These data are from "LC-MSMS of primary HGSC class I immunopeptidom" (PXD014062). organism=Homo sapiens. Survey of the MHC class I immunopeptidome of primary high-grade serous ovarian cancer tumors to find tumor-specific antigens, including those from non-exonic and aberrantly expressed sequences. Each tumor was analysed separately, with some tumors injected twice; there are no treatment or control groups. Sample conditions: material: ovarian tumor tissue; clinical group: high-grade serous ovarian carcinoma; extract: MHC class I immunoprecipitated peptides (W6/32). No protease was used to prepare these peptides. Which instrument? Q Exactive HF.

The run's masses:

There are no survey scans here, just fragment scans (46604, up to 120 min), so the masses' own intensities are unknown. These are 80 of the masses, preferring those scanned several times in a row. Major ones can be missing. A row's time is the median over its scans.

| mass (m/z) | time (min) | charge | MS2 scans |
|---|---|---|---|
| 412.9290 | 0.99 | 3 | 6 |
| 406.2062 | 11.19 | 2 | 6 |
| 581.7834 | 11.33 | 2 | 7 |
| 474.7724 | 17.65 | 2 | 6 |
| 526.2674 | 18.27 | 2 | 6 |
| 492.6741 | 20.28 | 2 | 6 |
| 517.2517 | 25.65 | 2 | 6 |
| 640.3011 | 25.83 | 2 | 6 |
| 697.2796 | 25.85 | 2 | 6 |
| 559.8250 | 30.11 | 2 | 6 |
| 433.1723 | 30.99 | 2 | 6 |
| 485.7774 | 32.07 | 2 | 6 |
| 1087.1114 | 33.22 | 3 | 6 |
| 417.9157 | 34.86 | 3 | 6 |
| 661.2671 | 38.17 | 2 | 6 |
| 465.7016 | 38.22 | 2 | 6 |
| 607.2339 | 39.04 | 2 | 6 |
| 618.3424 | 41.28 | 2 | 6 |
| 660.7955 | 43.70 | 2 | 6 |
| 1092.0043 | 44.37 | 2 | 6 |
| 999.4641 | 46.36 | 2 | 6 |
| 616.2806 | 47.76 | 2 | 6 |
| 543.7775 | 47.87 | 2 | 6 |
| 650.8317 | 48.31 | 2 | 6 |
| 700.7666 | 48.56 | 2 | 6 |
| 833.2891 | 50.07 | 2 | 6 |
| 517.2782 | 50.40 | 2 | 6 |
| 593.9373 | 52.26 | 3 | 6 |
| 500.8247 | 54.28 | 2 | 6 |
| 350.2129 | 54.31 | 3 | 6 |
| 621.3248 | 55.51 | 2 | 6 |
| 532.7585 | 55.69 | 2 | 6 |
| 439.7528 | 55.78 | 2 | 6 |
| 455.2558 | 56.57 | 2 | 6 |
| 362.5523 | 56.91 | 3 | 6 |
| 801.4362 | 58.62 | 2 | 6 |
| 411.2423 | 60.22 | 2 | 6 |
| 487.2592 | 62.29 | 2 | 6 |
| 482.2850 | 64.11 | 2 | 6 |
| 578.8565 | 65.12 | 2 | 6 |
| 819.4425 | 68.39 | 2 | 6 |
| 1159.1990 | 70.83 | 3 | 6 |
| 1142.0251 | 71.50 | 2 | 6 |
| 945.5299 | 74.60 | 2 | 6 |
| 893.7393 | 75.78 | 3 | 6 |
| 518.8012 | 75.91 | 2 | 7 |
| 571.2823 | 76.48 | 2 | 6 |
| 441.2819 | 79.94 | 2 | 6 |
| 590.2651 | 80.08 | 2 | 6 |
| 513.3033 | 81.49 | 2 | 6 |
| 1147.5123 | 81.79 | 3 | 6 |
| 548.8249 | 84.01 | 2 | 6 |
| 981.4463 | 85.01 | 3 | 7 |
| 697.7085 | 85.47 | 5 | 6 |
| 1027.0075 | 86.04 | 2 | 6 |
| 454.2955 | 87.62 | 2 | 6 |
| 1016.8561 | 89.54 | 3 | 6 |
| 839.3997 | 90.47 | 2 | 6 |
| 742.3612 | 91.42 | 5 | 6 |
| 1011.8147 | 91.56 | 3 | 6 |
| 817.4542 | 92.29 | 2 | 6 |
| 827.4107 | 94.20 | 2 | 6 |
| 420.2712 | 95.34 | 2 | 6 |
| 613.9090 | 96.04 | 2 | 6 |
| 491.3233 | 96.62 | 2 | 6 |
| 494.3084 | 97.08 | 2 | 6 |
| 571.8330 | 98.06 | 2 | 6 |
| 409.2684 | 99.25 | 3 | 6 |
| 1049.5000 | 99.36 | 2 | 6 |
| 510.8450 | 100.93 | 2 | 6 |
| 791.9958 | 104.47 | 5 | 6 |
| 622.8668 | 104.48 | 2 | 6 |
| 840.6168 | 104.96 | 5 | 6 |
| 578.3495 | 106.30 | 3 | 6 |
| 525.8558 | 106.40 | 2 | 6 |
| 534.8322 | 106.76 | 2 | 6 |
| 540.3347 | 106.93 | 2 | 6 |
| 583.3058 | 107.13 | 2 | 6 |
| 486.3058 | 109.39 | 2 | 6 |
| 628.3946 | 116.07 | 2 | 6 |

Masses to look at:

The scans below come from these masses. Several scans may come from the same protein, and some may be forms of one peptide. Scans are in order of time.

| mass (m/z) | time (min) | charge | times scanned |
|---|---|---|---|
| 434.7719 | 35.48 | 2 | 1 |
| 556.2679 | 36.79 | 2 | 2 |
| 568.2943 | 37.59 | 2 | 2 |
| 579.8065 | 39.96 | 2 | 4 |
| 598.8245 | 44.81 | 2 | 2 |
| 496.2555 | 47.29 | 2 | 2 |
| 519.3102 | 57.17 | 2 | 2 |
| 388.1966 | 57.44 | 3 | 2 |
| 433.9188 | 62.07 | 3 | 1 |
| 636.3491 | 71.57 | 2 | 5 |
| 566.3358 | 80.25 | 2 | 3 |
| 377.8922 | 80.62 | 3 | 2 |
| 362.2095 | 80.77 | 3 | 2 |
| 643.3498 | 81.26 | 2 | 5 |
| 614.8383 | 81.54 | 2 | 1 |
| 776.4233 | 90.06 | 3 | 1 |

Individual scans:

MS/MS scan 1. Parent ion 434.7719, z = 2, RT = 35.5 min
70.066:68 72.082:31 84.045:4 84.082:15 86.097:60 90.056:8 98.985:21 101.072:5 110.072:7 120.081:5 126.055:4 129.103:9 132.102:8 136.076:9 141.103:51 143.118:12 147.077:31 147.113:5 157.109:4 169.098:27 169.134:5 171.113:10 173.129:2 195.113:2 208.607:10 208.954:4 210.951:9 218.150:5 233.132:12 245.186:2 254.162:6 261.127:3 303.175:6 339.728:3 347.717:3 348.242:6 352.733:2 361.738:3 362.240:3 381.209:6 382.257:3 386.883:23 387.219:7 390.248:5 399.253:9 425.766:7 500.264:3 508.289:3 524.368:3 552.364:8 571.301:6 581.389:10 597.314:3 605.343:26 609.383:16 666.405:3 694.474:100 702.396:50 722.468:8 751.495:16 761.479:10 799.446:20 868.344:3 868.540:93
Matched peaks: y1 = 90.056, y2 = 147.077, b2 = 254.162, b3 = 382.257, b5 = 552.364, b6 = 609.383, b7 = 722.468, b7(2+) = 361.738, b8(2+) = 390.248, b7-H2O(2+) = 352.733, b8-H2O = 761.479, a5 = 524.368, a6 = 581.389, a7 = 694.474, parent-H2O(2+) = 425.766, parent = 868.540, P immonium = 70.066, K-NH3 immonium = 84.082, L/I immonium = 86.097
Best hit: RPKGLGLGA
Reliability: very high, 99%
Other possibilities: none
Source protein: G-patch domain and KOW motifs-containing protein (GPKOW, Q92917)
Probable co-eluting peptide: APPPPAHAL (2+), giving y1 = 132.102, b2 = 169.098, y5 = 508.289, y6 = 605.343, y7 = 702.396, y8 = 799.446

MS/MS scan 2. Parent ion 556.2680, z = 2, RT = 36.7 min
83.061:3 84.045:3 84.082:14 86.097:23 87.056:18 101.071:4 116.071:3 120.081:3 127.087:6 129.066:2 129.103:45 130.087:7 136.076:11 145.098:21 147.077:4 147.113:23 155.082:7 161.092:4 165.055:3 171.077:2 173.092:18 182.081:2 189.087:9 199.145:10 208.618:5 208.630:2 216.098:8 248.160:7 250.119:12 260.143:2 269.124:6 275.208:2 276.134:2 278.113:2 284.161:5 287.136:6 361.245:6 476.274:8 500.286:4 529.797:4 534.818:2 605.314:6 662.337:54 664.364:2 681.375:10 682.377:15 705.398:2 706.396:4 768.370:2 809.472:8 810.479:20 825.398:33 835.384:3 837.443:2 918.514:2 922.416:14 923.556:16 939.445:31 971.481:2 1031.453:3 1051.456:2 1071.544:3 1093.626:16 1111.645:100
Matched peaks: y1 = 147.113, y2 = 248.160, y3 = 361.245, y4 = 476.274, y5 = 605.314, y6 = 662.337, y7 = 825.398, y8 = 939.445, b2 = 173.092, b3 = 287.136, y1-H2O = 129.103, y1-NH3 = 130.087, y8-NH3 = 922.416, b2-H2O = 155.082, b3-H2O = 269.124, a2 = 145.098, internal TN = 216.098, internal NY-CO = 250.119, internal NY = 278.113, E-H2O immonium = 84.045, K-NH3 immonium = 84.082, L/I immonium = 86.097, N immonium = 87.056, Y immonium = 136.076
Best hit: ATNYGEDLTK
Reliability: very high, 99%
Other possibilities: none
Source protein: Reticulocalbin-1 (RCN1, Q15293)

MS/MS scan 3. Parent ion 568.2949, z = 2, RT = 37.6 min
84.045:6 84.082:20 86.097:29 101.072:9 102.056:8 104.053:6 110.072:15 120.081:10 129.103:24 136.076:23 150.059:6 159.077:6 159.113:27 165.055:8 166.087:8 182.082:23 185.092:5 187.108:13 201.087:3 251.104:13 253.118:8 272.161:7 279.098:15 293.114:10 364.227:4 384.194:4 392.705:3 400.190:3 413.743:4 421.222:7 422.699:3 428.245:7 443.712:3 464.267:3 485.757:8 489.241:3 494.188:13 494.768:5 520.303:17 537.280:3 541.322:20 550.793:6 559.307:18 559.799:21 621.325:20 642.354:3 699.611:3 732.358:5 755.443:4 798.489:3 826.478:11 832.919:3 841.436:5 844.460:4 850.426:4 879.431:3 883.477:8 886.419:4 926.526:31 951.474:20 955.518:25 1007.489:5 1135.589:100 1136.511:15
Matched peaks: y1 = 166.087, y2 = 253.118, y7 = 879.431, y8 = 1007.489, b4 = 541.322, b6(2+) = 392.705, b7 = 883.477, b8(2+) = 485.757, b6-NH3(2+) = 384.194, parent = 1135.589, E-H2O immonium = 84.045, K-NH3 immonium = 84.082, Q immonium = 101.072, E immonium = 102.056, F immonium = 120.081
Best hit: KQQRNEVSF
Reliability: high, 90%
Other possibilities: none
Source protein: Selenide, water dikinase 1 (SEPHS1, P49903) (or a close relative)

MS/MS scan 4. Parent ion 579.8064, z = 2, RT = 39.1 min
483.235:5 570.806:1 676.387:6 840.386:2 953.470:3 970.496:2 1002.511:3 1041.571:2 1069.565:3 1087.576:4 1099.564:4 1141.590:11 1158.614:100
Matched peaks: y6 = 676.387, y9 = 1002.511, b4 = 483.235, b8 = 970.496, b9 = 1069.565, b7-NH3 = 840.386, b8-NH3 = 953.470, a9 = 1041.571, parent-H2O(2+) = 570.806, parent = 1158.614
Best hit: RPNDSRMLVA
Reliability: high, 90%
Other possibilities: none
Source protein: Cell division cycle protein 23 homolog (CDC23, Q9UJX2)

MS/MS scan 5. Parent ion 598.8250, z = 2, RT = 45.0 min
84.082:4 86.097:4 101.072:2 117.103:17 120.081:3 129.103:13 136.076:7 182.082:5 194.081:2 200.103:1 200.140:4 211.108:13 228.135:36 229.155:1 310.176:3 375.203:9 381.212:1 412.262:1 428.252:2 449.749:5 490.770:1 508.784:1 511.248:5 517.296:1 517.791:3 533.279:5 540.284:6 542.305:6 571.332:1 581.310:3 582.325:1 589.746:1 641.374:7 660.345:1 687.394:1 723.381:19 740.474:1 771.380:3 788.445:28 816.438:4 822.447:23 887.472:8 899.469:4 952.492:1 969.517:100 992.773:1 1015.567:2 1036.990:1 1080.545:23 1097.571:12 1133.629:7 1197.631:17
Matched peaks: y1 = 182.082, y2 = 310.176, y3 = 381.212, y6 = 723.381, y7 = 822.447, y8 = 969.517, y9 = 1097.571, b2 = 228.135, b3 = 375.203, b6 = 687.394, b7 = 816.438, b8 = 887.472, b9 = 1015.567, y8-NH3 = 952.492, y9-NH3 = 1080.545, y9-H2O(2+) = 540.284, b2-NH3 = 211.108, a2 = 200.140, a7 = 788.445, K-NH3 immonium = 84.082, Q immonium = 101.072, F immonium = 120.081, Y immonium = 136.076
Best hit: VQFVGREAKY
Reliability: very high, 99%
Other possibilities: none
Source protein: Mitochondrial carrier homolog 1 (MTCH1, Q9NZJ7)

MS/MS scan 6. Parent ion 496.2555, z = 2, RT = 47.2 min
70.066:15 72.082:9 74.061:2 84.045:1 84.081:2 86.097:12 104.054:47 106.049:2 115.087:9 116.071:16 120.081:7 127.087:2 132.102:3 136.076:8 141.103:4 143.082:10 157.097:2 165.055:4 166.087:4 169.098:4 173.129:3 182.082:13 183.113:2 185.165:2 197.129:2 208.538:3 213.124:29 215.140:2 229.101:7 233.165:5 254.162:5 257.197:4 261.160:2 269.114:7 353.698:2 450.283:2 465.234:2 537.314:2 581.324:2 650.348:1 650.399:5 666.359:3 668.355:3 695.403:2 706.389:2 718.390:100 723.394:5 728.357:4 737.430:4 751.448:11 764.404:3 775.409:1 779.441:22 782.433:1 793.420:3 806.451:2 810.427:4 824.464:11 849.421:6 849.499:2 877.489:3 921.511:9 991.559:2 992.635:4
Matched peaks: y1 = 182.082, y2 = 269.114, y4 = 465.234, y6 = 718.390, y7 = 849.421, b2 = 143.082, b7 = 723.394, b8 = 810.427, a2 = 115.087, a7 = 695.403, a8 = 782.433, internal PV = 197.129, internal MP = 229.101, internal PR = 254.162, internal PRPV = 450.283, internal PRPVS = 537.314, P immonium = 70.066, V immonium = 72.082, M immonium = 104.054, Y immonium = 136.076
Best hit: AAMPRPVSY
Reliability: very high, 99%
Other possibilities: none
Source protein: Kelch-like protein 24 (KLHL24, Q6TFL4)

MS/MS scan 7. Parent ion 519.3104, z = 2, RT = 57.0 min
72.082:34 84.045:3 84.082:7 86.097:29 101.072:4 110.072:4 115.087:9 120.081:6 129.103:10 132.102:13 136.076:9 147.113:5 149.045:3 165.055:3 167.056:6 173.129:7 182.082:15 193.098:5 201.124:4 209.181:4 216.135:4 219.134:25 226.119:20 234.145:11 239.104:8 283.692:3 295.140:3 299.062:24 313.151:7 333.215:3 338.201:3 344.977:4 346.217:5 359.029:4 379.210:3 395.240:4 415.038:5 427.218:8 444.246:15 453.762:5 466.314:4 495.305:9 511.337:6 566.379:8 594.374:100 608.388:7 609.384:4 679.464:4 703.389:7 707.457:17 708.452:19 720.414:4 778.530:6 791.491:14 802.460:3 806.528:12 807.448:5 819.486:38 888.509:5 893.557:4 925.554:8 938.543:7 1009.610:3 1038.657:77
Matched peaks: y1 = 132.102, y2 = 219.134, y4 = 444.246, y8 = 938.543, b4 = 466.314, b5 = 594.374, b6(2+) = 346.217, b7 = 819.486, b8(2+) = 453.762, y2-H2O = 201.124, y4-NH3 = 427.218, b7-NH3 = 802.460, b8-H2O = 888.509, a5 = 566.379, a7 = 791.491, internal QP = 226.119, internal PQS-H2O = 295.140, internal PQS = 313.151, internal PRIQ = 495.305, internal PRIQPQ = 720.414, V immonium = 72.082, Q-NH3 immonium = 84.045, L/I immonium = 86.097, Q immonium = 101.072
Best hit: VPRIQPQSL
Reliability: very high, 99%
Other possibilities: none
Source protein: Protein kintoun (DNAAF2, Q9NVR5)

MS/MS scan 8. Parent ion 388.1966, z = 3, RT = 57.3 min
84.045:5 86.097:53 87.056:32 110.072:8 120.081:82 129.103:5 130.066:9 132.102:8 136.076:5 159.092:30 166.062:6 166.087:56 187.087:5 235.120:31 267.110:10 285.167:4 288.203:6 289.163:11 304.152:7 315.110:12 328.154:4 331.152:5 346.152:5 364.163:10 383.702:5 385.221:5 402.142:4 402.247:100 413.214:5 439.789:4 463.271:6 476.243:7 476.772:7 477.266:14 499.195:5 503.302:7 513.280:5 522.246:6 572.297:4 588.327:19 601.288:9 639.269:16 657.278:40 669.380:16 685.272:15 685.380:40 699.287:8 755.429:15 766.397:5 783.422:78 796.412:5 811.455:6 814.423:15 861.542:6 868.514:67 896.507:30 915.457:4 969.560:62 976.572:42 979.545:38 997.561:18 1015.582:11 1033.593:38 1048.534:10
Matched peaks: y1 = 132.102, y2 = 288.203, y3 = 402.247, y4 = 588.327, y5 = 685.380, y6 = 814.423, y7(2+) = 476.243, y8 = 1048.534, y3-NH3 = 385.221, y6-H2O = 796.412, b3-H2O = 331.152, a1 = 87.056, internal PHE-H2O = 346.152, internal PHE = 364.163, E-H2O immonium = 84.045, L/I immonium = 86.097, H immonium = 110.072, W immonium = 159.092
Best hit: NPHEPWNRL
Reliability: very high, 99%
Other possibilities: none
Source protein: Autism susceptibility gene 2 protein (AUTS2, Q8WXX7)
Probable co-eluting peptide: RQLDRNLTF (3+), giving y1 = 166.087, b2 = 285.167, b4 = 513.280, b5 = 669.380, b6 = 783.422, b7 = 896.507, b8 = 997.561

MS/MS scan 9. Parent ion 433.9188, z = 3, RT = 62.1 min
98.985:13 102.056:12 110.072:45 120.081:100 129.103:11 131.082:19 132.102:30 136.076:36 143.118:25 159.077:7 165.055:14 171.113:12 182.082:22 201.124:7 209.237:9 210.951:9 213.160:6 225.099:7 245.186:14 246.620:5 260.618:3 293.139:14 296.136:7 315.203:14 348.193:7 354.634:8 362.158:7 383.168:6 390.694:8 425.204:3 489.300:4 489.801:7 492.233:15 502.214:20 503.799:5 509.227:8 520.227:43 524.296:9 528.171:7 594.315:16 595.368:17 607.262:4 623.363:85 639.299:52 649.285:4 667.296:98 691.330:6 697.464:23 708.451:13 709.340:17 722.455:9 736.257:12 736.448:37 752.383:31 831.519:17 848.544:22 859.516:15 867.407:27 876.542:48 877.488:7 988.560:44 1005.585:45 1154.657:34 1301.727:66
Matched peaks: -
Best hit: unidentified

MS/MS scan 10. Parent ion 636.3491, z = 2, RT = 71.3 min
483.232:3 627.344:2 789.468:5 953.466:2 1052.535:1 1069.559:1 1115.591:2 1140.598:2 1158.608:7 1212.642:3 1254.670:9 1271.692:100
Relative to scan 4, the neutral mass is about 113.09 Da heavier. Shared peaks include that scan's b4 and b9. Shifted by that mass: scan 4's y6 to 789.468 (y7 here), y9 to 1115.591 (y10 here).
Matched peaks: y7 = 789.468, y10 = 1115.591, b4 = 483.232, b9 = 1069.559, b10 = 1140.598, b8-NH3 = 953.466, b9-NH3 = 1052.535, parent-H2O(2+) = 627.344, parent = 1271.692
Best hit: RPNDSRMLVAL
Reliability: high, 90%
Other possibilities: none
Source protein: Cell division cycle protein 23 homolog (CDC23, Q9UJX2)

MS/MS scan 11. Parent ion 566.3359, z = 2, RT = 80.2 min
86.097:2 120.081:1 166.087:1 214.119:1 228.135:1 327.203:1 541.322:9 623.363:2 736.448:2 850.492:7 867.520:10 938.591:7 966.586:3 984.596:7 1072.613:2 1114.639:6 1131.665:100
Matched peaks: y1 = 166.087, b4 = 541.322, b7 = 867.520, b8 = 966.586, b5-NH3 = 623.363, b6-NH3 = 736.448, b7-NH3 = 850.492, a8 = 938.591, parent = 1131.665, internal VIN = 327.203, L/I immonium = 86.097, F immonium = 120.081
Best hit: RIRDVINVF
Reliability: high, 90%
Other possibilities: none
Source protein: Cyclin-L1 (CCNL1, Q9UK58) (or a close relative)

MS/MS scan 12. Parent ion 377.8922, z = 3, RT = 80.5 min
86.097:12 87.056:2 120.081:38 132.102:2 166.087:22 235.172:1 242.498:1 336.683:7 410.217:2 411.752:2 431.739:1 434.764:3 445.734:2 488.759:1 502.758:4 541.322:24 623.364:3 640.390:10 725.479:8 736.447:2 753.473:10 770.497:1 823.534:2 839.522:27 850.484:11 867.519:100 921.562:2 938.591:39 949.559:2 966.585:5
The same neutral mass as scan 11, at another charge and at about the same time. The peaks in common include that scan's b4, b7, b8 and y1.
Matched peaks: y1 = 166.087, y7(2+) = 431.739, b4 = 541.322, b5 = 640.390, b6 = 753.473, b7 = 867.519, b8 = 966.585, b5-NH3 = 623.364, b6-NH3 = 736.447, b7-NH3 = 850.484, b8-NH3 = 949.559, a6 = 725.479, a7 = 839.522, a8 = 938.591, L/I immonium = 86.097, N immonium = 87.056, F immonium = 120.081
Best hit: RIRDVINVF
Reliability: very high, 99%
Other possibilities: none
Source protein: Cyclin-L1 (CCNL1, Q9UK58) (or a close relative)

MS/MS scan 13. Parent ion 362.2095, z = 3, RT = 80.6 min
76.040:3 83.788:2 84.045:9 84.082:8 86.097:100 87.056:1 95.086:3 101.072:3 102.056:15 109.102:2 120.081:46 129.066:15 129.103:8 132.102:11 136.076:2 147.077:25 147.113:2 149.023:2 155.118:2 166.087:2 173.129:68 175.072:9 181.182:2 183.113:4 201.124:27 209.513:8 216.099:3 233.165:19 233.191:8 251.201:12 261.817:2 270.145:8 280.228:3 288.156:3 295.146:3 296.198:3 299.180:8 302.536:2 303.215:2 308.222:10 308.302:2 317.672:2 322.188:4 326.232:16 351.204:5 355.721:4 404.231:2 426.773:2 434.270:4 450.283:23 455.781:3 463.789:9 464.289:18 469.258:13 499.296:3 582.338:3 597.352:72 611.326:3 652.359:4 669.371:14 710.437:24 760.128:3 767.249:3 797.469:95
Matched peaks: y1 = 147.113, y2 = 303.215, y3 = 450.283, y4 = 597.352, y4(2+) = 299.180, y5 = 710.437, y5(2+) = 355.721, y6 = 797.469, y7(2+) = 455.781, y8(2+) = 499.296, b2 = 175.072, b3 = 288.156, y1-H2O = 129.103, b3-H2O = 270.145, a2 = 147.077, internal SL-CO = 173.129, internal SL-H2O = 183.113, internal SL = 201.124, internal FF = 295.146, K-NH3 immonium = 84.082, L/I immonium = 86.097, F immonium = 120.081
Best hit: SSLSLFFRK
Reliability: very high, 99%
Other possibilities: none
Source protein: Retinoblastoma-like protein 2 (RBL2, Q08999)

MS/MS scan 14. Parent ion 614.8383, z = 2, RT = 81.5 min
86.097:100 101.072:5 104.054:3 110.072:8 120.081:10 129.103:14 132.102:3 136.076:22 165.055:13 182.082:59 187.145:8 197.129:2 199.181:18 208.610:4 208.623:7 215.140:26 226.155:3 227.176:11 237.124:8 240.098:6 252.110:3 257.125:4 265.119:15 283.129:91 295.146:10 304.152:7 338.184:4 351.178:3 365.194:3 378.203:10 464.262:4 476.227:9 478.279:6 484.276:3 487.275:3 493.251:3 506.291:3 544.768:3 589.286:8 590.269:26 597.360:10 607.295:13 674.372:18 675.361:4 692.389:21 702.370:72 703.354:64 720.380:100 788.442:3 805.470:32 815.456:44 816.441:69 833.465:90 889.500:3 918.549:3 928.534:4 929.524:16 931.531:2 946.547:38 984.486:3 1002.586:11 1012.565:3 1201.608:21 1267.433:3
Matched peaks: y1 = 182.082, y2 = 283.129, b2 = 257.125, b4 = 493.251, b5 = 607.295, b5(2+) = 304.152, b6 = 720.380, b7 = 833.465, b8 = 946.547, y2-H2O = 265.119, y3-H2O = 378.203, b2-NH3 = 240.098, b3-H2O = 338.184, b4-NH3 = 476.227, b5-H2O = 589.286, b5-NH3 = 590.269, b5-H2O(2+) = 295.146, b6-H2O = 702.370, b6-NH3 = 703.354, b7-H2O = 815.456, b7-NH3 = 816.441, b8-H2O = 928.534, b8-NH3 = 929.524, a1 = 101.072, a6 = 692.389, a7 = 805.470, a8 = 918.549, internal LT-CO = 187.145, internal LT-H2O = 197.129, internal LL-CO = 199.181, internal LT = 215.140, internal LL = 227.176, internal HN = 252.110, internal VHN = 351.178, internal QVH = 365.194, internal VHNL = 464.262, internal HNLL = 478.279, L/I immonium = 86.097, H immonium = 110.072, Y immonium = 136.076
Best hit: QQVHNLLLTY
Reliability: very high, 99%
Other possibilities: none
Source protein: ADP-ribosylation factor-like protein 6-interacting protein 1 (ARL6IP1, Q15041)

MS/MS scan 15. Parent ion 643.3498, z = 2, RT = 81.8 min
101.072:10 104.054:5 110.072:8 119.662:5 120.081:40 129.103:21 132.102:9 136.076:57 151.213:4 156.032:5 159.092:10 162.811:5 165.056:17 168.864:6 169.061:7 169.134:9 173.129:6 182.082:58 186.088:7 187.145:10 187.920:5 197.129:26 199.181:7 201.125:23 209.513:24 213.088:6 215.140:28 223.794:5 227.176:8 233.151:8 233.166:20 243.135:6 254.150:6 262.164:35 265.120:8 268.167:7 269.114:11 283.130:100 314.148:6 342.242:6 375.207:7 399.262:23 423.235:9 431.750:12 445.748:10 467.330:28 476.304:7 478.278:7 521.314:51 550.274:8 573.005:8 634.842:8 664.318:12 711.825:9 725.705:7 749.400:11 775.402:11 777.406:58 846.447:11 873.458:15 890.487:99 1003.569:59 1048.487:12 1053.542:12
Relative to scan 14, this peptide measures about 57.02 Da heavier. The peaks in common include scan 14's y1 and y2. Shifted by that mass: scan 14's b2 to 314.148 (b3 here), b4 to 550.274 (b5 here), b5 to 664.318 (b6 here), b6 to 777.406 (b7 here), b7 to 890.487 (b8 here).
Matched peaks: y1 = 182.082, y2 = 283.130, b2 = 186.088, b3 = 314.148, b5 = 550.274, b6 = 664.318, b7 = 777.406, b8 = 890.487, b8(2+) = 445.748, b9 = 1003.569, y2-H2O = 265.120, b2-NH3 = 169.061, b8-NH3 = 873.458, parent-NH3(2+) = 634.842, internal LT-CO = 187.145, internal LT-H2O = 197.129, internal LL-CO = 199.181, internal LT = 215.140, internal LL = 227.176, internal HNLL = 478.278, Q immonium = 101.072, H immonium = 110.072, Y immonium = 136.076
Best hit: GQQVHNLLLTY
Reliability: very high, 99%
Other possibilities: none
Source protein: ADP-ribosylation factor-like protein 6-interacting protein 1 (ARL6IP1, Q15041)

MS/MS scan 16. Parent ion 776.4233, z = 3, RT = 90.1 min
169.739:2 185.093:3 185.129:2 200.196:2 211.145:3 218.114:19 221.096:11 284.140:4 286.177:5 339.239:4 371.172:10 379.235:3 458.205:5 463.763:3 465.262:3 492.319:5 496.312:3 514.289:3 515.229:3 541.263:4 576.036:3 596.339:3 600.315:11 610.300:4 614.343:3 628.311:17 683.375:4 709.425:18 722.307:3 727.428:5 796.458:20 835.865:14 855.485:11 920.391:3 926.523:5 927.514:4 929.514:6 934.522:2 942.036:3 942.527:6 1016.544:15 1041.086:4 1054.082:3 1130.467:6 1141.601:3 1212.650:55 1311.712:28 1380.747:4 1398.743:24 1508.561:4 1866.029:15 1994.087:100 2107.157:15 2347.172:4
Matched peaks: y2 = 221.096, y8 = 929.514, y8(2+) = 465.262, y9 = 1016.544, b5 = 614.343, b6 = 727.428, b7 = 855.485, b8 = 926.523, b8(2+) = 463.763, b9(2+) = 514.289, b10 = 1141.601, b11 = 1212.650, b12 = 1311.712, b13 = 1398.743, b17 = 1866.029, b18 = 1994.087, b19 = 2107.157, b19(2+) = 1054.082, b5-H2O = 596.339, b6-H2O = 709.425, b13-H2O = 1380.747, internal SP = 185.093, internal PL = 211.145, internal PLK = 339.239
Best hit: LRTWGLQATNAVSPLKEQIMA
Reliability: very high, 99%
Other possibilities: none
Source protein: Ubiquinone biosynthesis monooxygenase COQ6, mitochondrial (COQ6, Q9Y2Z9)

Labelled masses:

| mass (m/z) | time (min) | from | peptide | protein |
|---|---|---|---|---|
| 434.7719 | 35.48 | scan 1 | RPKGLGLGA | GPKOW |
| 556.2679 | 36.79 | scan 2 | ATNYGEDLTK | RCN1 |
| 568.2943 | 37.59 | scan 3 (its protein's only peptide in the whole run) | KQQRNEVSF | SEPHS1 (or a close relative) (rests on one peptide) |
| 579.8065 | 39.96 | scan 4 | RPNDSRMLVA | CDC23 |
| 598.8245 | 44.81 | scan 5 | VQFVGREAKY | MTCH1 |
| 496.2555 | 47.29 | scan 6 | AAMPRPVSY | KLHL24 |
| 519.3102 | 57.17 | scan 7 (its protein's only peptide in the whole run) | VPRIQPQSL | DNAAF2 (rests on one peptide) |
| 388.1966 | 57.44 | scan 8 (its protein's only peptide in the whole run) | NPHEPWNRL | AUTS2 (rests on one peptide) |
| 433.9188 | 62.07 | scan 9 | unassigned | - |
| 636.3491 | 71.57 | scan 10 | RPNDSRMLVAL | CDC23 |
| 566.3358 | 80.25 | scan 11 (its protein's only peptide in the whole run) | RIRDVINVF | CCNL1 (or a close relative) (rests on one peptide) |
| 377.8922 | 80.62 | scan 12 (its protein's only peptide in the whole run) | RIRDVINVF | CCNL1 (or a close relative) (rests on one peptide) |
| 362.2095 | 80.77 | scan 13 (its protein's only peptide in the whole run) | SSLSLFFRK | RBL2 (rests on one peptide) |
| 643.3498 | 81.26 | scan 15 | GQQVHNLLLTY | ARL6IP1 |
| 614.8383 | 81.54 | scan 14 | QQVHNLLLTY | ARL6IP1 |
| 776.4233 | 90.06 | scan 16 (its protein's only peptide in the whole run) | LRTWGLQATNAVSPLKEQIMA | COQ6 (rests on one peptide) |

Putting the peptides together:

- Scans 4 and 10: 2 peptides of Cell division cycle protein 23 homolog (CDC23, Q9UJX2). These scans cover residues 429-439 of its 597 residues.
- Scans 14 and 15: 2 peptides of ADP-ribosylation factor-like protein 6-interacting protein 1 (ARL6IP1, Q15041). These scans cover residues 152-162 of its 203 residues.